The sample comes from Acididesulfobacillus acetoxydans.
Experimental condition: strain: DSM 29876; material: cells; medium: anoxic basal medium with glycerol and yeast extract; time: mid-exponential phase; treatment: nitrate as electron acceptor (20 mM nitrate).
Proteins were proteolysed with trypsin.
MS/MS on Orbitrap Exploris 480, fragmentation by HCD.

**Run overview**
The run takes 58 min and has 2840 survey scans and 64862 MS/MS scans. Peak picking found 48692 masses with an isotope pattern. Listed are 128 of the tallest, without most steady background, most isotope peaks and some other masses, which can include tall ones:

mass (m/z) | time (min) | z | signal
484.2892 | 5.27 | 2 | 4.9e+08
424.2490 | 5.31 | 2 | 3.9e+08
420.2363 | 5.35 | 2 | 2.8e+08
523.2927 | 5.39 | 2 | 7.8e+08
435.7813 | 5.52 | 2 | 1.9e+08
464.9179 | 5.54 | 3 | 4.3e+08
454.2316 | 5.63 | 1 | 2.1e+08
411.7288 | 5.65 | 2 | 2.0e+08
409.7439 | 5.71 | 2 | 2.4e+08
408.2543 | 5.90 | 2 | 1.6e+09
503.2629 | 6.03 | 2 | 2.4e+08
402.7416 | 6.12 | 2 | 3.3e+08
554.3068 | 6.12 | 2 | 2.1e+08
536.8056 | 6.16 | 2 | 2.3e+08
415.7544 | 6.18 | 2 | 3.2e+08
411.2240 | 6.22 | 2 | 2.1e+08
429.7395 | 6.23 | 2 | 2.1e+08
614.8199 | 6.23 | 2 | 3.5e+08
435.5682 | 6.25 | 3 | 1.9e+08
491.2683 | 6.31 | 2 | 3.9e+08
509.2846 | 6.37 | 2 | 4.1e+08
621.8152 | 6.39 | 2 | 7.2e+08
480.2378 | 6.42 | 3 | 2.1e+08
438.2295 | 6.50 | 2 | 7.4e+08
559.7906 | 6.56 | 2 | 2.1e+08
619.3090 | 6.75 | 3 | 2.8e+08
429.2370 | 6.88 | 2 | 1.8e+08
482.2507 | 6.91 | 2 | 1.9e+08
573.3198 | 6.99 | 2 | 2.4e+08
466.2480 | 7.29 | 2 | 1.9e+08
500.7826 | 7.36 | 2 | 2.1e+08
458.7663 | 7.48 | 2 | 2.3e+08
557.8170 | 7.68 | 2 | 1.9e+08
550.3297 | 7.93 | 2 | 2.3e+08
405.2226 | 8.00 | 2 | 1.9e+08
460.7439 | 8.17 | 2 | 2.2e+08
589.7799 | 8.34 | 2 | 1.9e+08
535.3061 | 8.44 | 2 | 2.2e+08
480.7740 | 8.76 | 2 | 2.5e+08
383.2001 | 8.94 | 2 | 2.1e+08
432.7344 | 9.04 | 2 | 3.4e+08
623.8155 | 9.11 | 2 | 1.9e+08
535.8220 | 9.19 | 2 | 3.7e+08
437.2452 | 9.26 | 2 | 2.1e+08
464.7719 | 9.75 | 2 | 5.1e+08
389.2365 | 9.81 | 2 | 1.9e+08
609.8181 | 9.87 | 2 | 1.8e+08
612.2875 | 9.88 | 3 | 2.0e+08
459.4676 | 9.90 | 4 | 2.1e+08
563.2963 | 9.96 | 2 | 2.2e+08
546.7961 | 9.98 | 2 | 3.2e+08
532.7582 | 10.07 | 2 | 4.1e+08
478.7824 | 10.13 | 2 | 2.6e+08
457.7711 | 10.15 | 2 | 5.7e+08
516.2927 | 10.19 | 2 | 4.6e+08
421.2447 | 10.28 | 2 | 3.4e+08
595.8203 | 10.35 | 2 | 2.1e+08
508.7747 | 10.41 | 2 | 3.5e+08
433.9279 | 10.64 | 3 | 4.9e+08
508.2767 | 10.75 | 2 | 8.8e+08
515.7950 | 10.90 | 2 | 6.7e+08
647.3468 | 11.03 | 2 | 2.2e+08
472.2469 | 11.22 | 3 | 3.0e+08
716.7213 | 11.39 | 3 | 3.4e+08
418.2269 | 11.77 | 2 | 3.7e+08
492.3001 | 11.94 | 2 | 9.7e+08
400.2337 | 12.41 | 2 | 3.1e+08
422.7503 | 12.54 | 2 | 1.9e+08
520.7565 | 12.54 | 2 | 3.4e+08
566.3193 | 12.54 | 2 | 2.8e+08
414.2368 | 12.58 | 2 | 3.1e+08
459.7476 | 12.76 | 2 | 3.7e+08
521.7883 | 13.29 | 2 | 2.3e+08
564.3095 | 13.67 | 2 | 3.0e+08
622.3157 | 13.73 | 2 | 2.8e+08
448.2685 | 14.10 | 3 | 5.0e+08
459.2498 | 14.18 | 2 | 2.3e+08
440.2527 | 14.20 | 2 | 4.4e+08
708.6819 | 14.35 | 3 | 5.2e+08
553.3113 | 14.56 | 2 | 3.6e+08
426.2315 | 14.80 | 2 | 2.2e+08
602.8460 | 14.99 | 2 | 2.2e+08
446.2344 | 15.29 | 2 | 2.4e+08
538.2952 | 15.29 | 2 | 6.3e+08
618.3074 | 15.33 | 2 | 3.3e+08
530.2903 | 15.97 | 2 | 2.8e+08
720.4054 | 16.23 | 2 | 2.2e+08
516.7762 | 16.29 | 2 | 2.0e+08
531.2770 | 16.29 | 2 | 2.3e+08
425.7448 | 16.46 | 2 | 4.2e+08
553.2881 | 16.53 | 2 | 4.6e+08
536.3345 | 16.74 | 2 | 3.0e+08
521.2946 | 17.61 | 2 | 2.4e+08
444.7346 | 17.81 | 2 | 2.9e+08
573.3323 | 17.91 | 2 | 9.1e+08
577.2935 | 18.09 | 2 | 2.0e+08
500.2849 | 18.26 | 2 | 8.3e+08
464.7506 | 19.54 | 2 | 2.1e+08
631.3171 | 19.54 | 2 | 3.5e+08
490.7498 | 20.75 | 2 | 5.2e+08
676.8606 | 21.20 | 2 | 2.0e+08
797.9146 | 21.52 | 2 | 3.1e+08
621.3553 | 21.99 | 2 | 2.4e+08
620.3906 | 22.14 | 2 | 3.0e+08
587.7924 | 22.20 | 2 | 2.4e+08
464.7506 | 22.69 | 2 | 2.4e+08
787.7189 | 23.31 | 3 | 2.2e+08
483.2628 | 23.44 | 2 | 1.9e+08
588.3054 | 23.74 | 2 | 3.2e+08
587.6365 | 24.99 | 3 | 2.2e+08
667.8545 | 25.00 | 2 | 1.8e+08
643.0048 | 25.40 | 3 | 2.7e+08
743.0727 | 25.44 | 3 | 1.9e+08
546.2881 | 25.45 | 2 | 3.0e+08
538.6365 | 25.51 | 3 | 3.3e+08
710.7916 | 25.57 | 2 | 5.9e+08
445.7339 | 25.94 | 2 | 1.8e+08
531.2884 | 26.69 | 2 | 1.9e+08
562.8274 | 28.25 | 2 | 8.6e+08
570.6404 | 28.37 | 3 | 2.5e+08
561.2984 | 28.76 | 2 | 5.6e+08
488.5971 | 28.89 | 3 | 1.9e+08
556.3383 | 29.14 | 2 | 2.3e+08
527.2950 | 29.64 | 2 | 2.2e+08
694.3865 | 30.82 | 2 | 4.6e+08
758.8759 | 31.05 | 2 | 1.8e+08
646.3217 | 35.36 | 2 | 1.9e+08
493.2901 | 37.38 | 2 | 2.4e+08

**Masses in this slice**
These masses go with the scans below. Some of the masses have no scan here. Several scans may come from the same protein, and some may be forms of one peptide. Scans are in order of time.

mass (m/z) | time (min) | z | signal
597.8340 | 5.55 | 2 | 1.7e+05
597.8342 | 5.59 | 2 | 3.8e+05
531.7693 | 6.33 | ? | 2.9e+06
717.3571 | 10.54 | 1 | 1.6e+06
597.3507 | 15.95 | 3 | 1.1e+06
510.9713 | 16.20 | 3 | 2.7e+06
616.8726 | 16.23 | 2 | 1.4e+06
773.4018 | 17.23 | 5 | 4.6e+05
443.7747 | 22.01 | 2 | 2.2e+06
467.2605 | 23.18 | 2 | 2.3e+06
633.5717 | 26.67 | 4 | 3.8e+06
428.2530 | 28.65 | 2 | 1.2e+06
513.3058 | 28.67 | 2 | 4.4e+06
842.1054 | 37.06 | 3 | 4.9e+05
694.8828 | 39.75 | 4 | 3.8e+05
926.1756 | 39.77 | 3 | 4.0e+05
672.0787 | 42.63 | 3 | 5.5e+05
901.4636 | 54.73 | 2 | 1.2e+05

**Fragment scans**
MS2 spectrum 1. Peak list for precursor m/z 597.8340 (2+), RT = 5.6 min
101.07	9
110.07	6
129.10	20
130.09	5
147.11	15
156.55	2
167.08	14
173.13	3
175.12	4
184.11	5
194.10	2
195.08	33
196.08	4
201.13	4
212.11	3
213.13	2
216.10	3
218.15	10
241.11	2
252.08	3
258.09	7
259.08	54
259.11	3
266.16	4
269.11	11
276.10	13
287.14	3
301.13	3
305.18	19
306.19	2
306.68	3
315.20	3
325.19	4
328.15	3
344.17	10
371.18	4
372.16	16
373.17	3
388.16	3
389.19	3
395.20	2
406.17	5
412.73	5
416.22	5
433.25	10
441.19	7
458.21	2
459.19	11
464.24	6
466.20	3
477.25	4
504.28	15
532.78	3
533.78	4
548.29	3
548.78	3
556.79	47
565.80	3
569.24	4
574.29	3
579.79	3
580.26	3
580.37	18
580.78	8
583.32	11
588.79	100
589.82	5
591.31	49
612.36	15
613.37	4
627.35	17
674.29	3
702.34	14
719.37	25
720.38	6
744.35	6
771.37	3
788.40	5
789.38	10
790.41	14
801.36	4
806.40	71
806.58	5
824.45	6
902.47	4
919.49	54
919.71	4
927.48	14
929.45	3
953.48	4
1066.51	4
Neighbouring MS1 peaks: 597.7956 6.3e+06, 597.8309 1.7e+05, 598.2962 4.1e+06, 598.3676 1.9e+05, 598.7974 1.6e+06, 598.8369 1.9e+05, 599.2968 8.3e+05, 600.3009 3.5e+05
Fragment ions: 175.12 (y1 +R); 612.36 (y5); 306.68 (y5^2); 824.45 (y7 +PD); 412.73 (y7^2); 953.48 (y8 +E); 477.25 (y8^2); 533.78 (y9^2 +I); 583.32 (b5)
Likeliest peptide: KIEPDPSRPR - 0.90
Likely interfering peptide: QM[Oxidation]LSQSAQSAK, 2+, precursor 597.80. Ions: 147.11 (y1); 218.15 (y2); 276.10 (b2); 305.18 (y3); 433.25 (y4); 504.28 (y5); 591.31 (y6); 719.37 (y7); 806.40 (y8); 919.49 (y9)

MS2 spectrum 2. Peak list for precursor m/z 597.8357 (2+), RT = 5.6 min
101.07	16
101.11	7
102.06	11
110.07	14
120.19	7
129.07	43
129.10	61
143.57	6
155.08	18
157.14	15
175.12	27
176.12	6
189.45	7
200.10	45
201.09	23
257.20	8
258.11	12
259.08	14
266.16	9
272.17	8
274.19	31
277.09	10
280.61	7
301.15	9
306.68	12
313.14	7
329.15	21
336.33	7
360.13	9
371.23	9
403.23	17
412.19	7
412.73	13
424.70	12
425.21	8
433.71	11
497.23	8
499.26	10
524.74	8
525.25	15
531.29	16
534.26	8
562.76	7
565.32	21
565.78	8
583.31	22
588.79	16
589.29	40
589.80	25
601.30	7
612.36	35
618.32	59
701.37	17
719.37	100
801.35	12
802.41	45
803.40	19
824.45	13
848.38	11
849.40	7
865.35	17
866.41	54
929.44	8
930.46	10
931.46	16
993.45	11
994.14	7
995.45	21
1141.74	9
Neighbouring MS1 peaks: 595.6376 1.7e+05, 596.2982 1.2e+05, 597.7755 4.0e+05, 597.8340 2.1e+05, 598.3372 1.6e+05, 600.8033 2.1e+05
Same precursor as scan 1 and at about the same time. Recurring here: that scan's b5, y1, y5, y5^2, y7 and y7^2.
Fragment ions: 175.12 (y1 +R); 272.17 (y2 +P); 612.36 (y5 +PSR); 306.68 (y5^2); 824.45 (y7 +PD); 412.73 (y7^2); 371.23 (b3 +KIE); 583.31 (b5 +PD); 101.11 (a1); 102.06 (Imm-E)
Likeliest peptide: KIEPDPSRPR - 0.90
Likely interfering peptide: AGAEM[Oxidation]TSQEVR, 2+, precursor 597.78. Ions: 129.07 (b2); 200.10 (b3); 274.19 (y2); 329.15 (b4); 403.23 (y3); 531.29 (y4); 618.32 (y5); 719.37 (y6); 866.41 (y7); 995.45 (y8)

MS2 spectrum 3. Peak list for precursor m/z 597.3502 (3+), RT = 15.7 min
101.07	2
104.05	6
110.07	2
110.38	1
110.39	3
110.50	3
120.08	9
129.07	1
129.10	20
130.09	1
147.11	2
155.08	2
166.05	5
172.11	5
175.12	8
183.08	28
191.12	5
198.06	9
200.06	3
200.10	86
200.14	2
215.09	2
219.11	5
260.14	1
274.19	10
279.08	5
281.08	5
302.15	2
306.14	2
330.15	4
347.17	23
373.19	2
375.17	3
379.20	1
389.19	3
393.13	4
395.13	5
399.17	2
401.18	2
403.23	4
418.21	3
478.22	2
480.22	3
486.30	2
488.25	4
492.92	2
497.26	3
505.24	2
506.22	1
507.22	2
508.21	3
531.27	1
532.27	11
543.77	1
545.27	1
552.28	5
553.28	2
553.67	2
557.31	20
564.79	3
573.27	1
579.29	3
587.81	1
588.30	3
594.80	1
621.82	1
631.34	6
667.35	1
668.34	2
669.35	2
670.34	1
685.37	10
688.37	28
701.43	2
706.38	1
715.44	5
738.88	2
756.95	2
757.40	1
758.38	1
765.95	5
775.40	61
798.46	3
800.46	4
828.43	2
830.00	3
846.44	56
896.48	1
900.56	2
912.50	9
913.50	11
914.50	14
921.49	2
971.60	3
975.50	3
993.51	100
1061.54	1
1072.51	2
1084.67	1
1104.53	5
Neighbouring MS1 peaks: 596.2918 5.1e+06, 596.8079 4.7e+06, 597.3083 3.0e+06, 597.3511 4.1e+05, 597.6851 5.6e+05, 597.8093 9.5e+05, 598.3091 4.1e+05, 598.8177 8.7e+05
Fragment ions: 147.11 (y1 +K); 715.44 (y6); 900.56 (y8 +GK); 971.60 (y9 +A); 486.30 (y9^2); 1084.67 (y10 +I); 701.43 (y13^2 +FGL); 765.95 (y14^2 +E); 830.00 (y15^2 +K); 553.67 (y15^3); 260.14 (b2 +MK); 389.19 (b3 +E); 129.10 (y1-H2O); 130.09 (y1-NH3); 756.95 (y14-H2O^2); 104.05 (Imm-M); 120.08 (Imm-F)
Likeliest peptide: MKEFGLIAGKPETIKK - 0.90

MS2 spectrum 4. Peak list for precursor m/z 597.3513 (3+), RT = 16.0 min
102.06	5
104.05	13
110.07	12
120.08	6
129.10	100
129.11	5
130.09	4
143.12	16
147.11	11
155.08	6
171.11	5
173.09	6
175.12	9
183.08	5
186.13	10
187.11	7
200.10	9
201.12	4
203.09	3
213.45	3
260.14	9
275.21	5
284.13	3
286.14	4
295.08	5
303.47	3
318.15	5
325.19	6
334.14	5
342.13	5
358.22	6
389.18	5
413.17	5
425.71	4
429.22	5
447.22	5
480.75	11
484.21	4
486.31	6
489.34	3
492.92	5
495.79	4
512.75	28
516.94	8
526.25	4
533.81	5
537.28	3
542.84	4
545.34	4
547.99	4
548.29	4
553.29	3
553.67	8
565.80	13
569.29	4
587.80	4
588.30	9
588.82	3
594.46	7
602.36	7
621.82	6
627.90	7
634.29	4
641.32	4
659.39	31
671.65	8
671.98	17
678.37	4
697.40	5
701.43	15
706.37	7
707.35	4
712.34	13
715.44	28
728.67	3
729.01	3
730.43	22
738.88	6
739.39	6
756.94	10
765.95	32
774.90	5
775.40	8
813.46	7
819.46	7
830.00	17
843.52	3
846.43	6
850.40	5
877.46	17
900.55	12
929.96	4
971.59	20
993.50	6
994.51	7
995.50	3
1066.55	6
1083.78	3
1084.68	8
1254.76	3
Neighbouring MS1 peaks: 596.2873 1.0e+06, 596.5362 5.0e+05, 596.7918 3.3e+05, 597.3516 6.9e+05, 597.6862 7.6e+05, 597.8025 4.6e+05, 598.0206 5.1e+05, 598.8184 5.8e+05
Same precursor as scan 3 and at about the same time. Shared peaks include scan 3's y8, y9, y9^2, y10, y13^2, y14^2, y15^2 and y15^3.
Fragment ions: 147.11 (y1 +K); 275.21 (y2 +K); 489.34 (y4 +TI); 715.44 (y6 +PE); 358.22 (y6^2); 843.52 (y7 +K); 900.55 (y8 +G); 971.59 (y9 +A); 486.31 (y9^2); 1084.68 (y10 +I); 542.84 (y10^2); 1254.76 (y12 +GL); 627.90 (y12^2); 701.43 (y13^2 +F); 765.95 (y14^2 +E); 830.00 (y15^2 +K); 553.67 (y15^3); 260.14 (b2 +MK); 389.18 (b3 +E); 706.37 (b6 +FGL); 819.46 (b7 +I); 129.10 (y1-H2O); 130.09 (y1-NH3); 756.94 (y14-H2O^2); 813.46 (b15-H2O^2); 678.37 (a6); 334.14 (int EFG); 447.22 (int EFGL); 102.06 (Imm-E); 104.05 (Imm-M); 120.08 (Imm-F)
Likeliest peptide: MKEFGLIAGKPETIKK - 0.99
Likely interfering peptide: GIM[Oxidation]M[Oxidation]AGGGSLLR, 2+, precursor 597.81. Ions: 171.11 (b2); 175.12 (y1); 318.15 (b3); 602.36 (y6); 659.39 (y7); 730.43 (y8); 877.46 (y9)

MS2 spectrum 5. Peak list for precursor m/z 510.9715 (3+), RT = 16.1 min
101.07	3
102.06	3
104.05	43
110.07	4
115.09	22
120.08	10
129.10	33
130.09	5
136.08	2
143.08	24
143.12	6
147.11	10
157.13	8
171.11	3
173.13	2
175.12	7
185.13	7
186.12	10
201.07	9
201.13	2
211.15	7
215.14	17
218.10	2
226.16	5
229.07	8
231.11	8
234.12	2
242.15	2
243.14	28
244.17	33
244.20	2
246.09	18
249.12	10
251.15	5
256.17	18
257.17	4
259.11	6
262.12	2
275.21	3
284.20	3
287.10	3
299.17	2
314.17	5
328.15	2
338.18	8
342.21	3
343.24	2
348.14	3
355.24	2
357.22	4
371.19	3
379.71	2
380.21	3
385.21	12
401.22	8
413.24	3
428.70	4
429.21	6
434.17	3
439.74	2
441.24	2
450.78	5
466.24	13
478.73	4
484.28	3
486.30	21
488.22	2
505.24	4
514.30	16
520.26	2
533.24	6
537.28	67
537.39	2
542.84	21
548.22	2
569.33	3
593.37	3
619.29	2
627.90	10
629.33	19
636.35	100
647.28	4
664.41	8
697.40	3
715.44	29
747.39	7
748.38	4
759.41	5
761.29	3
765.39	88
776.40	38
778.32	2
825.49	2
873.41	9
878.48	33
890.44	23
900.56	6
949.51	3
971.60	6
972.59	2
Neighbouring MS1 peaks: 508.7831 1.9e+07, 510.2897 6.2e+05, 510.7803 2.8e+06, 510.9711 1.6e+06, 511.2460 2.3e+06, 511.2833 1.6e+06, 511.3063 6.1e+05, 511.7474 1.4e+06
Relative to scan 3, this peptide measures about 259.14 Da lighter. Recurring here: scan 3's y1, y6, y8, y9 and y9^2.
Fragment ions: 147.11 (y1 +K); 275.21 (y2 +K); 715.44 (y6); 900.56 (y8 +GK); 450.78 (y8^2); 971.60 (y9 +A); 486.30 (y9^2); 542.84 (y10^2 +I); 627.90 (y12^2 +GL); 129.10 (y1-H2O); 130.09 (y1-NH3); 259.11 (b2-H2O); 429.21 (b4-H2O); 102.06 (a1); 249.12 (a2); 120.08 (Imm-F)
Likeliest peptide: EFGLIAGKPETIKK - 0.90
Likely interfering peptide: AALEVAQYR, 2+, precursor 510.78. Ions: 143.08 (b2); 175.12 (y1); 256.17 (b3); 338.18 (y2); 385.21 (b4); 466.24 (y3); 484.28 (b5); 537.28 (y4); 636.35 (y5); 765.39 (y6); 878.48 (y7); 949.51 (y8)

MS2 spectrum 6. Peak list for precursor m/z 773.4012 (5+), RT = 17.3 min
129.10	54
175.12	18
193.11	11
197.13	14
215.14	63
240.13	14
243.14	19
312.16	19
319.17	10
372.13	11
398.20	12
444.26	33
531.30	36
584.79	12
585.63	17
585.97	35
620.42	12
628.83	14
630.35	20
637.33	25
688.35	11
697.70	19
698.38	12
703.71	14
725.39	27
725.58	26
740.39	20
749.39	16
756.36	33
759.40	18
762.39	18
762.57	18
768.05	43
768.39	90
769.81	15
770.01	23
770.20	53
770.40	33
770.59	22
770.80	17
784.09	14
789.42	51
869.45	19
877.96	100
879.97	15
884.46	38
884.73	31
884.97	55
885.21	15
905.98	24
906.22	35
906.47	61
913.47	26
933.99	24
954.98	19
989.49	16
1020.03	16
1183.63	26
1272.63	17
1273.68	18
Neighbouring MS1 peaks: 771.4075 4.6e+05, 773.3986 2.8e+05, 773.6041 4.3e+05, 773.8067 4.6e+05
Fragment ions: 175.12 (y1 +R); 444.26 (y4 +PAT); 531.30 (y5 +S); 630.35 (y6 +V); 759.40 (y7 +E); 989.49 (y9 +TE); 1272.63 (y12 +PSV); 877.96 (y17^2); 585.63 (y17^3); 913.47 (y18^2 +A); 1183.63 (y23^2); 789.42 (y23^3); 243.14 (b2 +EI); 749.39 (b14^2); 637.33 (b18^3); 703.71 (b20^3 +KA); 869.45 (y17-NH3^2); 312.16 (b3-H2O); 740.39 (b14-H2O^2); 215.14 (a2); 769.81 (p-H2O^5); 770.01 (p-NH3^5); 240.13 (int APA)
Likeliest peptide: EISPDGKAPMTEKIPVSEKAPAGEKPSVTEEVSPATR - 0.90

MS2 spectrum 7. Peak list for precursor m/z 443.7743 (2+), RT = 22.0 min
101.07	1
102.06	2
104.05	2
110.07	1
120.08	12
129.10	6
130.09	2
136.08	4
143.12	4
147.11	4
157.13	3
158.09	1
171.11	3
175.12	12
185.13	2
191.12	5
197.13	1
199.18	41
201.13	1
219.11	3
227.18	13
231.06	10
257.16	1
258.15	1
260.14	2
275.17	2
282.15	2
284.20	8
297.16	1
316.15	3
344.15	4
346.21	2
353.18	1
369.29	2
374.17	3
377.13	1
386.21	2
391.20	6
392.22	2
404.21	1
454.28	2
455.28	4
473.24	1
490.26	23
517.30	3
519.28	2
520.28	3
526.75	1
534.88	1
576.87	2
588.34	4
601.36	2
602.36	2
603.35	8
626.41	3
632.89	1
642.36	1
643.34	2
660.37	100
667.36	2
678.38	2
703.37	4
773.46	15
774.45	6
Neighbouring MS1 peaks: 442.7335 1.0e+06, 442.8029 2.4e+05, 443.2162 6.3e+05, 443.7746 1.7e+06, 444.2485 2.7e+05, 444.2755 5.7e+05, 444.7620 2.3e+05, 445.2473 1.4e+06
Fragment ions: 175.12 (y1 +R); 391.20 (y3 +TD); 490.26 (y4 +V); 603.35 (y5 +I); 660.37 (y6 +G); 773.46 (y7 +L); 227.18 (b2 +LL); 284.20 (b3 +G); 158.09 (y1-NH3); 374.17 (y3-NH3); 473.24 (y4-NH3); 642.36 (y6-H2O); 643.34 (y6-NH3); 199.18 (a2); 143.12 (int LG-CO); 171.11 (int LG); 201.13 (int VT); 316.15 (int VTD)
Likeliest peptide: LLGIVTDR - 0.99

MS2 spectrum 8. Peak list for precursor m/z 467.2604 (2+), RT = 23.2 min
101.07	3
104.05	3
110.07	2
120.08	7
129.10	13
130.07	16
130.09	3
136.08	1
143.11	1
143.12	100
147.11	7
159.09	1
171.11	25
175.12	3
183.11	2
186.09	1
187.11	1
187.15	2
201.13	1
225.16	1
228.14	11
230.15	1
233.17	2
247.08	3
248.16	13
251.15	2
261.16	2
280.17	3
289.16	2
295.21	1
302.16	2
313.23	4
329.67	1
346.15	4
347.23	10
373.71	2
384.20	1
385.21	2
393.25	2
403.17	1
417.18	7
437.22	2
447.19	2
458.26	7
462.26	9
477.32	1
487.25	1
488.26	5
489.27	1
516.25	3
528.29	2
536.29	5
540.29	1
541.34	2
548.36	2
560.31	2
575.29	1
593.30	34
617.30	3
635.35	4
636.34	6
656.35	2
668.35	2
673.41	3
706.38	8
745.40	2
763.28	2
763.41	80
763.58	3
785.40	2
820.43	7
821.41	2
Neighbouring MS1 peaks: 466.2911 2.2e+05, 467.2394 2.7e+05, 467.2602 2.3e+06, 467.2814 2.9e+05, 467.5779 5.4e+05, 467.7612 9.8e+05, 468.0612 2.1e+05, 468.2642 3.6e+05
Fragment ions: 147.11 (y1 +K); 248.16 (y2 +T); 347.23 (y3 +V); 462.26 (y4 +D); 593.30 (y5 +M); 706.38 (y6 +I); 763.41 (y7 +G); 171.11 (b2 +GL); 228.14 (b3 +G); 129.10 (y1-H2O); 130.09 (y1-NH3); 230.15 (y2-H2O); 575.29 (y5-H2O); 745.40 (y7-H2O); 668.35 (b7-H2O); 143.12 (a2); 458.26 (p-H2O^2); 183.11 (int VT-H2O); 201.13 (int VT); 247.08 (int MD); 302.16 (int GIM); 346.15 (int MDV); 417.18 (int GIMD); 447.19 (int MDVT); 104.05 (Imm-M)
Likeliest peptide: GLGIMDVTK - 0.99

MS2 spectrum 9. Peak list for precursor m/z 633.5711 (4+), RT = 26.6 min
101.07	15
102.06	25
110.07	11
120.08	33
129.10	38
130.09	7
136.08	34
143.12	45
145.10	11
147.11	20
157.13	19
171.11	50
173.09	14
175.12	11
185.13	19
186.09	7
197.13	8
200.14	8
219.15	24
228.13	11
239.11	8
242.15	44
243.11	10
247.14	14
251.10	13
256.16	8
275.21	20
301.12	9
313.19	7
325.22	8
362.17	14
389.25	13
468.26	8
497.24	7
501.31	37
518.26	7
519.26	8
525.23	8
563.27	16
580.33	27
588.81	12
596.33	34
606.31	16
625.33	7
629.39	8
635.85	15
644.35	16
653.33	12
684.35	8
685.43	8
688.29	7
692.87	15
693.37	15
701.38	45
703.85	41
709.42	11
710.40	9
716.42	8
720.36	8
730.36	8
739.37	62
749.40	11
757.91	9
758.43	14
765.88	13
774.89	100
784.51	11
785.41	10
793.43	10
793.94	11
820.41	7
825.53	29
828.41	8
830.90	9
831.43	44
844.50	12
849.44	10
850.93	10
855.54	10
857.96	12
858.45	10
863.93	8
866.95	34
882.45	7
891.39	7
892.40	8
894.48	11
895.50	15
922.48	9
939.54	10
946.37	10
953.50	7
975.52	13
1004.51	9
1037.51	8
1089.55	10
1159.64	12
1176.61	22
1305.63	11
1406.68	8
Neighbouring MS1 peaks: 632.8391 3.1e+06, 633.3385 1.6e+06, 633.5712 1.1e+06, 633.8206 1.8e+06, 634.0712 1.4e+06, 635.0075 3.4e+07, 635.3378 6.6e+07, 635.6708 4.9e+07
Fragment ions: 147.11 (y1 +K); 275.21 (y2 +K); 501.31 (y4 +PE); 629.39 (y5 +K); 825.53 (y7 +PV); 939.54 (y8 +N); 1159.64 (y10 +GY); 580.33 (y10^2); 644.35 (y11^2 +Q); 701.38 (y12^2 +N); 757.91 (y13^2 +L); 793.43 (y14^2 +A); 857.96 (y15^2 +E); 922.48 (y16^2 +E); 247.14 (b2 +VF); 362.17 (b3 +D); 525.23 (b4 +Y); 688.29 (b5 +Y); 946.37 (b7 +EE); 129.10 (y1-H2O); 130.09 (y1-NH3); 242.15 (y4-H2O^2); 635.85 (y11-NH3^2); 692.87 (y12-NH3^2); 749.40 (y13-NH3^2); 849.44 (y15-NH3^2); 219.15 (a2); 497.24 (a4); 325.22 (int PVK); 101.07 (Imm-Q); 102.06 (Imm-E); 120.08 (Imm-F); 136.08 (Imm-Y); 693.37 (y12-NH3^2 iso1); 793.94 (y14^2 iso1)
Likeliest peptide: VFDYYEEALNQGYNPVKPEKK - 0.99

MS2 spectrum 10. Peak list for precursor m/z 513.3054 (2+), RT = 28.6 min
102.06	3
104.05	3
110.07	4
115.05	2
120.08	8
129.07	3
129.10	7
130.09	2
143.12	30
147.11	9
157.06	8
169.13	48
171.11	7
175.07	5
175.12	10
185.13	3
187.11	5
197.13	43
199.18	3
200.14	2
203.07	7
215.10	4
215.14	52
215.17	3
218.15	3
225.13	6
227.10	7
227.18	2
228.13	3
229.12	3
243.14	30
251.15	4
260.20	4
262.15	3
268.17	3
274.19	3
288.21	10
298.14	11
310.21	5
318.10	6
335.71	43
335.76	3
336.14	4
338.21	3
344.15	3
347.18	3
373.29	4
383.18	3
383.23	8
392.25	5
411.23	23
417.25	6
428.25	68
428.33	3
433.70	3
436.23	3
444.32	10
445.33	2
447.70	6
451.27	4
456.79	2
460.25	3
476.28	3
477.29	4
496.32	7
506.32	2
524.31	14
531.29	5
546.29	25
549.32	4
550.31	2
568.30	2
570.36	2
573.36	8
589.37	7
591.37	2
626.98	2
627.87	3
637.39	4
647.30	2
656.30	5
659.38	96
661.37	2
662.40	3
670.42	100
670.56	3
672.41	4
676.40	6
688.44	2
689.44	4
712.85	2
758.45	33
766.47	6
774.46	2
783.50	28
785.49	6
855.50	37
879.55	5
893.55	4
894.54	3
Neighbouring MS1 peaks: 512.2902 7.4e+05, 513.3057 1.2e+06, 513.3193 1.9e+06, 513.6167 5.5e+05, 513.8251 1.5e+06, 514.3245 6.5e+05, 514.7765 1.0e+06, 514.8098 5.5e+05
Fragment ions: 175.12 (y1 +R); 288.21 (y2 +L); 417.25 (y3 +E); 546.29 (y4 +E); 659.38 (y5 +I); 758.45 (y6 +V); 855.50 (y7 +P); 428.25 (y7^2); 171.11 (b2 +GL); 268.17 (b3 +P); 476.28 (y8-NH3^2); 143.12 (a2); 310.21 (int LPV); 568.30 (int PVIEE); 102.06 (Imm-E)
Likeliest peptide: GLPVIEELR - 0.99
Likely interfering peptide: SDDVELLANHLIAK, 3+, precursor 513.28. Ions: 147.11 (y1); 203.07 (b2); 218.15 (y2); 318.10 (b3); 444.32 (y4); 766.47 (y7); 879.55 (y8)

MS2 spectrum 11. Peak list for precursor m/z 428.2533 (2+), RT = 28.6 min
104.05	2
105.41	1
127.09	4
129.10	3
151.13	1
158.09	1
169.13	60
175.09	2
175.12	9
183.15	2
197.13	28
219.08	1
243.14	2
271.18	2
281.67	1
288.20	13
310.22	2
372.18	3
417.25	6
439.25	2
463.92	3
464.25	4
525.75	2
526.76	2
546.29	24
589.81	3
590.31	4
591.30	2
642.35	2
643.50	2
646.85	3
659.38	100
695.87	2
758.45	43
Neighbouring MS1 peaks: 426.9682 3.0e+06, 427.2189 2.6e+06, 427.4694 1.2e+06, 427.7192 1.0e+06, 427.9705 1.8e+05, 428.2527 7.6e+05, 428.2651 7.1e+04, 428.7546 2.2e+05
Relative to scan 10, this peptide measures about 170.10 Da lighter. The two peak together, so the shorter may have broken off the longer in the ion source. Shared peaks include scan 10's y1, y2, y3, y4, y5 and y6.
Fragment ions: 175.12 (y1 +R); 288.20 (y2 +L); 417.25 (y3 +E); 546.29 (y4 +E); 659.38 (y5 +I); 758.45 (y6 +V); 197.13 (b2 +PV); 310.22 (b3 +I); 158.09 (y1-NH3); 271.18 (y2-NH3); 642.35 (y5-NH3); 169.13 (a2); 243.14 (int IE); 372.18 (int IEE)
Likeliest peptide: PVIEELR - 0.99

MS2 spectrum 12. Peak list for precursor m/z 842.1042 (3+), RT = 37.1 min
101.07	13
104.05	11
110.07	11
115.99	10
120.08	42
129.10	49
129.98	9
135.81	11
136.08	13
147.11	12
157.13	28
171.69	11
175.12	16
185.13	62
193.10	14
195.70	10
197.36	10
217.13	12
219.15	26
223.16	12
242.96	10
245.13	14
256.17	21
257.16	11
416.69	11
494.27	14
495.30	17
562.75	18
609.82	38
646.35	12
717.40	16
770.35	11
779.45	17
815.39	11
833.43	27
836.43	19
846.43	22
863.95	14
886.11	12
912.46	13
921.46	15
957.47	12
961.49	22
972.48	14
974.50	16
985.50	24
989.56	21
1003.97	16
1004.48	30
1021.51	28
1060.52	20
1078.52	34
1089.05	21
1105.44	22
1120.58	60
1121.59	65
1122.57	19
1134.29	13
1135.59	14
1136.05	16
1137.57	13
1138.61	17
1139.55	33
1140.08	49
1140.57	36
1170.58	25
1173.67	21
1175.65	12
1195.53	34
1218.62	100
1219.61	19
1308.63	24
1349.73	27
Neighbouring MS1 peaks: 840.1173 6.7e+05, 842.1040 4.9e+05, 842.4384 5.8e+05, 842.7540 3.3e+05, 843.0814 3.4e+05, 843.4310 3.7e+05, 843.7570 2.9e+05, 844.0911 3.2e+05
Fragment ions: 175.12 (y1 +R); 1120.58 (y10); 1349.73 (y12 +TK); 863.95 (y15^2 +DYV); 921.46 (y16^2 +D); 985.50 (y18^2 +GA); 1078.52 (y20^2 +DA); 1170.58 (y22^2 +AL); 185.13 (b2 +IA); 256.17 (b3 +A); 1140.08 (b22^2); 912.46 (y16-H2O^2); 157.13 (a2); 836.43 (p-NH3^3); 104.05 (Imm-M); 120.08 (Imm-F); 136.08 (Imm-Y); 1121.59 (y10 iso1)
Likeliest peptide: IAALDAGADDYVTKPFSMGELLAR - 0.90

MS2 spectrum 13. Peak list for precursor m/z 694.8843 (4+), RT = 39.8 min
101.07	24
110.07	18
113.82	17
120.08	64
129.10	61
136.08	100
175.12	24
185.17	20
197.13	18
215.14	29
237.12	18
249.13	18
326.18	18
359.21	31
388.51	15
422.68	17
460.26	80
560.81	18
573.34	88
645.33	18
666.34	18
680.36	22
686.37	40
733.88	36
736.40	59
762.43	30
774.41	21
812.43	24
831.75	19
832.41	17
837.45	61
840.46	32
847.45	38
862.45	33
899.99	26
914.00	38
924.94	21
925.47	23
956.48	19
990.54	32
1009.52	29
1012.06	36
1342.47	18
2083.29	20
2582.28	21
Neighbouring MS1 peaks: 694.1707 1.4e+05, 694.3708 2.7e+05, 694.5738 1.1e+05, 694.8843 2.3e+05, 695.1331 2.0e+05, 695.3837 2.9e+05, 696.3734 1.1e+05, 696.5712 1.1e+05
Fragment ions: 175.12 (y1 +R); 359.21 (y3 +PS); 460.26 (y4 +T); 573.34 (y5 +L); 736.40 (y6 +Y); 837.45 (y7 +T); 840.46 (b16^2); 914.00 (b17^2 +F); 326.18 (b3-H2O); 1012.06 (b19-H2O^2); 215.14 (a2); 120.08 (Imm-F); 136.08 (Imm-Y)
Likeliest peptide: EITDPTLKRPSAELAGFLTYLTPSR - 0.90

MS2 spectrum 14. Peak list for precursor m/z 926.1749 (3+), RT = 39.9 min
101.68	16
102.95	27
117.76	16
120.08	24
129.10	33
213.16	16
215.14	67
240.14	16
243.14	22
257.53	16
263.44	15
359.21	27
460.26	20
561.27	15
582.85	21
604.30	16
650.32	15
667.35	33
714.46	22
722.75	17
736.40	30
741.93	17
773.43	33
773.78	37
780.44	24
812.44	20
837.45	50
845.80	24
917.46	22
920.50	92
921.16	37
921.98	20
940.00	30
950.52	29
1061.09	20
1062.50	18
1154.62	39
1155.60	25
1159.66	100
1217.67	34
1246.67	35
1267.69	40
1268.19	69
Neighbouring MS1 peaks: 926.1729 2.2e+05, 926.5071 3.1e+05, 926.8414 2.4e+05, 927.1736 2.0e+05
The same neutral mass as scan 13, at another charge and at about the same time. Recurring here: scan 13's y3, y4, y6 and y7.
Fragment ions: 359.21 (y3 +PSR); 460.26 (y4 +T); 736.40 (y6 +YL); 837.45 (y7 +T); 950.52 (y8 +L); 1154.62 (y10 +GF); 940.00 (y17^2); 1159.66 (y21^2); 1267.69 (y23^2 +TD); 243.14 (b2 +EI); 215.14 (a2); 920.50 (p-NH3^3); 120.08 (Imm-F); 1268.19 (y23^2 iso1)
Likeliest peptide: EITDPTLKRPSAELAGFLTYLTPSR - 0.90

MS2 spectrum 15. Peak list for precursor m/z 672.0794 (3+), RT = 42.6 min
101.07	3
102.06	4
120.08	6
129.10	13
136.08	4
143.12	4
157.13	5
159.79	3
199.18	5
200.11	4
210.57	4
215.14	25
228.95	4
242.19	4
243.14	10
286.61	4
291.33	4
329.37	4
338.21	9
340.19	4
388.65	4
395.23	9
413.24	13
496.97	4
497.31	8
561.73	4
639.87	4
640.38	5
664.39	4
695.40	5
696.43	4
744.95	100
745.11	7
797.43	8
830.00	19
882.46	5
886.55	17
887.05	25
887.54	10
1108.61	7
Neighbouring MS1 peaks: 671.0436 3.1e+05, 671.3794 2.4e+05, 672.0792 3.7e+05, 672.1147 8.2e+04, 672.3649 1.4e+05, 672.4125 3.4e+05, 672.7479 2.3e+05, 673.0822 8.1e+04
Fragment ions: 639.87 (y11^2); 696.43 (y12^2 +L); 744.95 (y13^2 +P); 830.00 (y15^2 +GI); 886.55 (y16^2 +L); 243.14 (b2 +EI); 413.24 (b4 +LG); 664.39 (y6-NH3); 338.21 (b3-H2O); 395.23 (b4-H2O); 102.06 (a1); 215.14 (a2); 340.19 (int PLE); 695.40 (int PLEEII); 887.05 (y16^2 iso1)
Likeliest peptide: EILGIPLEEIIIPVRPGR - 0.90

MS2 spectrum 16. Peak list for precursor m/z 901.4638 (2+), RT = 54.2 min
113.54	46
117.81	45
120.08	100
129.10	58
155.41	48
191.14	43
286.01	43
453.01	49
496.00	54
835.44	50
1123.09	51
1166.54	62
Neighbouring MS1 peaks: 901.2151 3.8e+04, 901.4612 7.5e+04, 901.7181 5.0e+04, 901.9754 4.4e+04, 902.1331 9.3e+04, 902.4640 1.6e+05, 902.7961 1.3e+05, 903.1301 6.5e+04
Fragment ions: 1166.54 (y11); 129.10 (y1-H2O); 120.08 (Imm-F)
Likeliest peptide: KVGSYTFQGSVAGMNQK - 0.60

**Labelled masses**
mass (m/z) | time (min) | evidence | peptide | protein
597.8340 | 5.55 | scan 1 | KIEPDPSRPR | Stage 0 sporulation protein A homolog (A0A8S0XAV0)
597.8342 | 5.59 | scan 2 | KIEPDPSRPR | Stage 0 sporulation protein A homolog (A0A8S0XAV0)
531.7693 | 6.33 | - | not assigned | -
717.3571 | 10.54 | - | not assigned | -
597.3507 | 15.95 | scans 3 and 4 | MKEFGLIAGKPETIKK | Uncharacterized protein (A0A8S0W2L9)
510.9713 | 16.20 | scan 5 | EFGLIAGKPETIKK | Uncharacterized protein (A0A8S0W2L9)
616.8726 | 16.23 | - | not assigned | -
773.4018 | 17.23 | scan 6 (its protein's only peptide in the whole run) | EISPDGKAPMTEKIPVSEKAPAGEKPSVTEEVSPATR | Uncharacterized protein (A0A8S0X5X9) (rests on one peptide)
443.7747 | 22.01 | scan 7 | LLGIVTDR | CBS domain pair protein (A0A8S0WFI1)
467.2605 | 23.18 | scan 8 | GLGIMDVTK | hprK
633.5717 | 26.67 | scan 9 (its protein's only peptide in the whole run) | VFDYYEEALNQGYNPVKPEKK | Uncharacterized protein (A0A8S0Y0J5) (rests on one peptide)
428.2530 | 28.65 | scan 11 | PVIEELR | hprK
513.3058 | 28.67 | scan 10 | GLPVIEELR | hprK
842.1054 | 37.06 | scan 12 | IAALDAGADDYVTKPFSMGELLAR | Stage 0 sporulation protein A homolog (A0A8S0XAV0)
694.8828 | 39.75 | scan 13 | EITDPTLKRPSAELAGFLTYLTPSR | hprK
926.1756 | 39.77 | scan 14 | EITDPTLKRPSAELAGFLTYLTPSR | hprK
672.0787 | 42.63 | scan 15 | EILGIPLEEIIIPVRPGR | hprK
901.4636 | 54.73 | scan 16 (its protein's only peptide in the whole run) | KVGSYTFQGSVAGMNQK (uncertain) | Exo-alpha-sialidase (A0A8S0W9V2), if the peptide is right (rests on one peptide)

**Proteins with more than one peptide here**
- Scans 1, 2 and 12: 2 peptides of Stage 0 sporulation protein A homolog (DEACI_0999, A0A8S0XAV0). These scans cover residues 92-115 and 205-214 of its 227 residues.
- Scans 3, 4 and 5: 2 peptides of Uncharacterized protein (DEACI_1431, A0A8S0W2L9). These scans cover residues 25-40 of its 59 residues.
- Scans 8, 10, 11, 13, 14 and 15: 5 peptides of HPr kinase/phosphorylase (hprK, A0A8S0Y2Z1). These scans cover residues 25-49, 89-97, 203-211 and 250-267 of its 287 residues.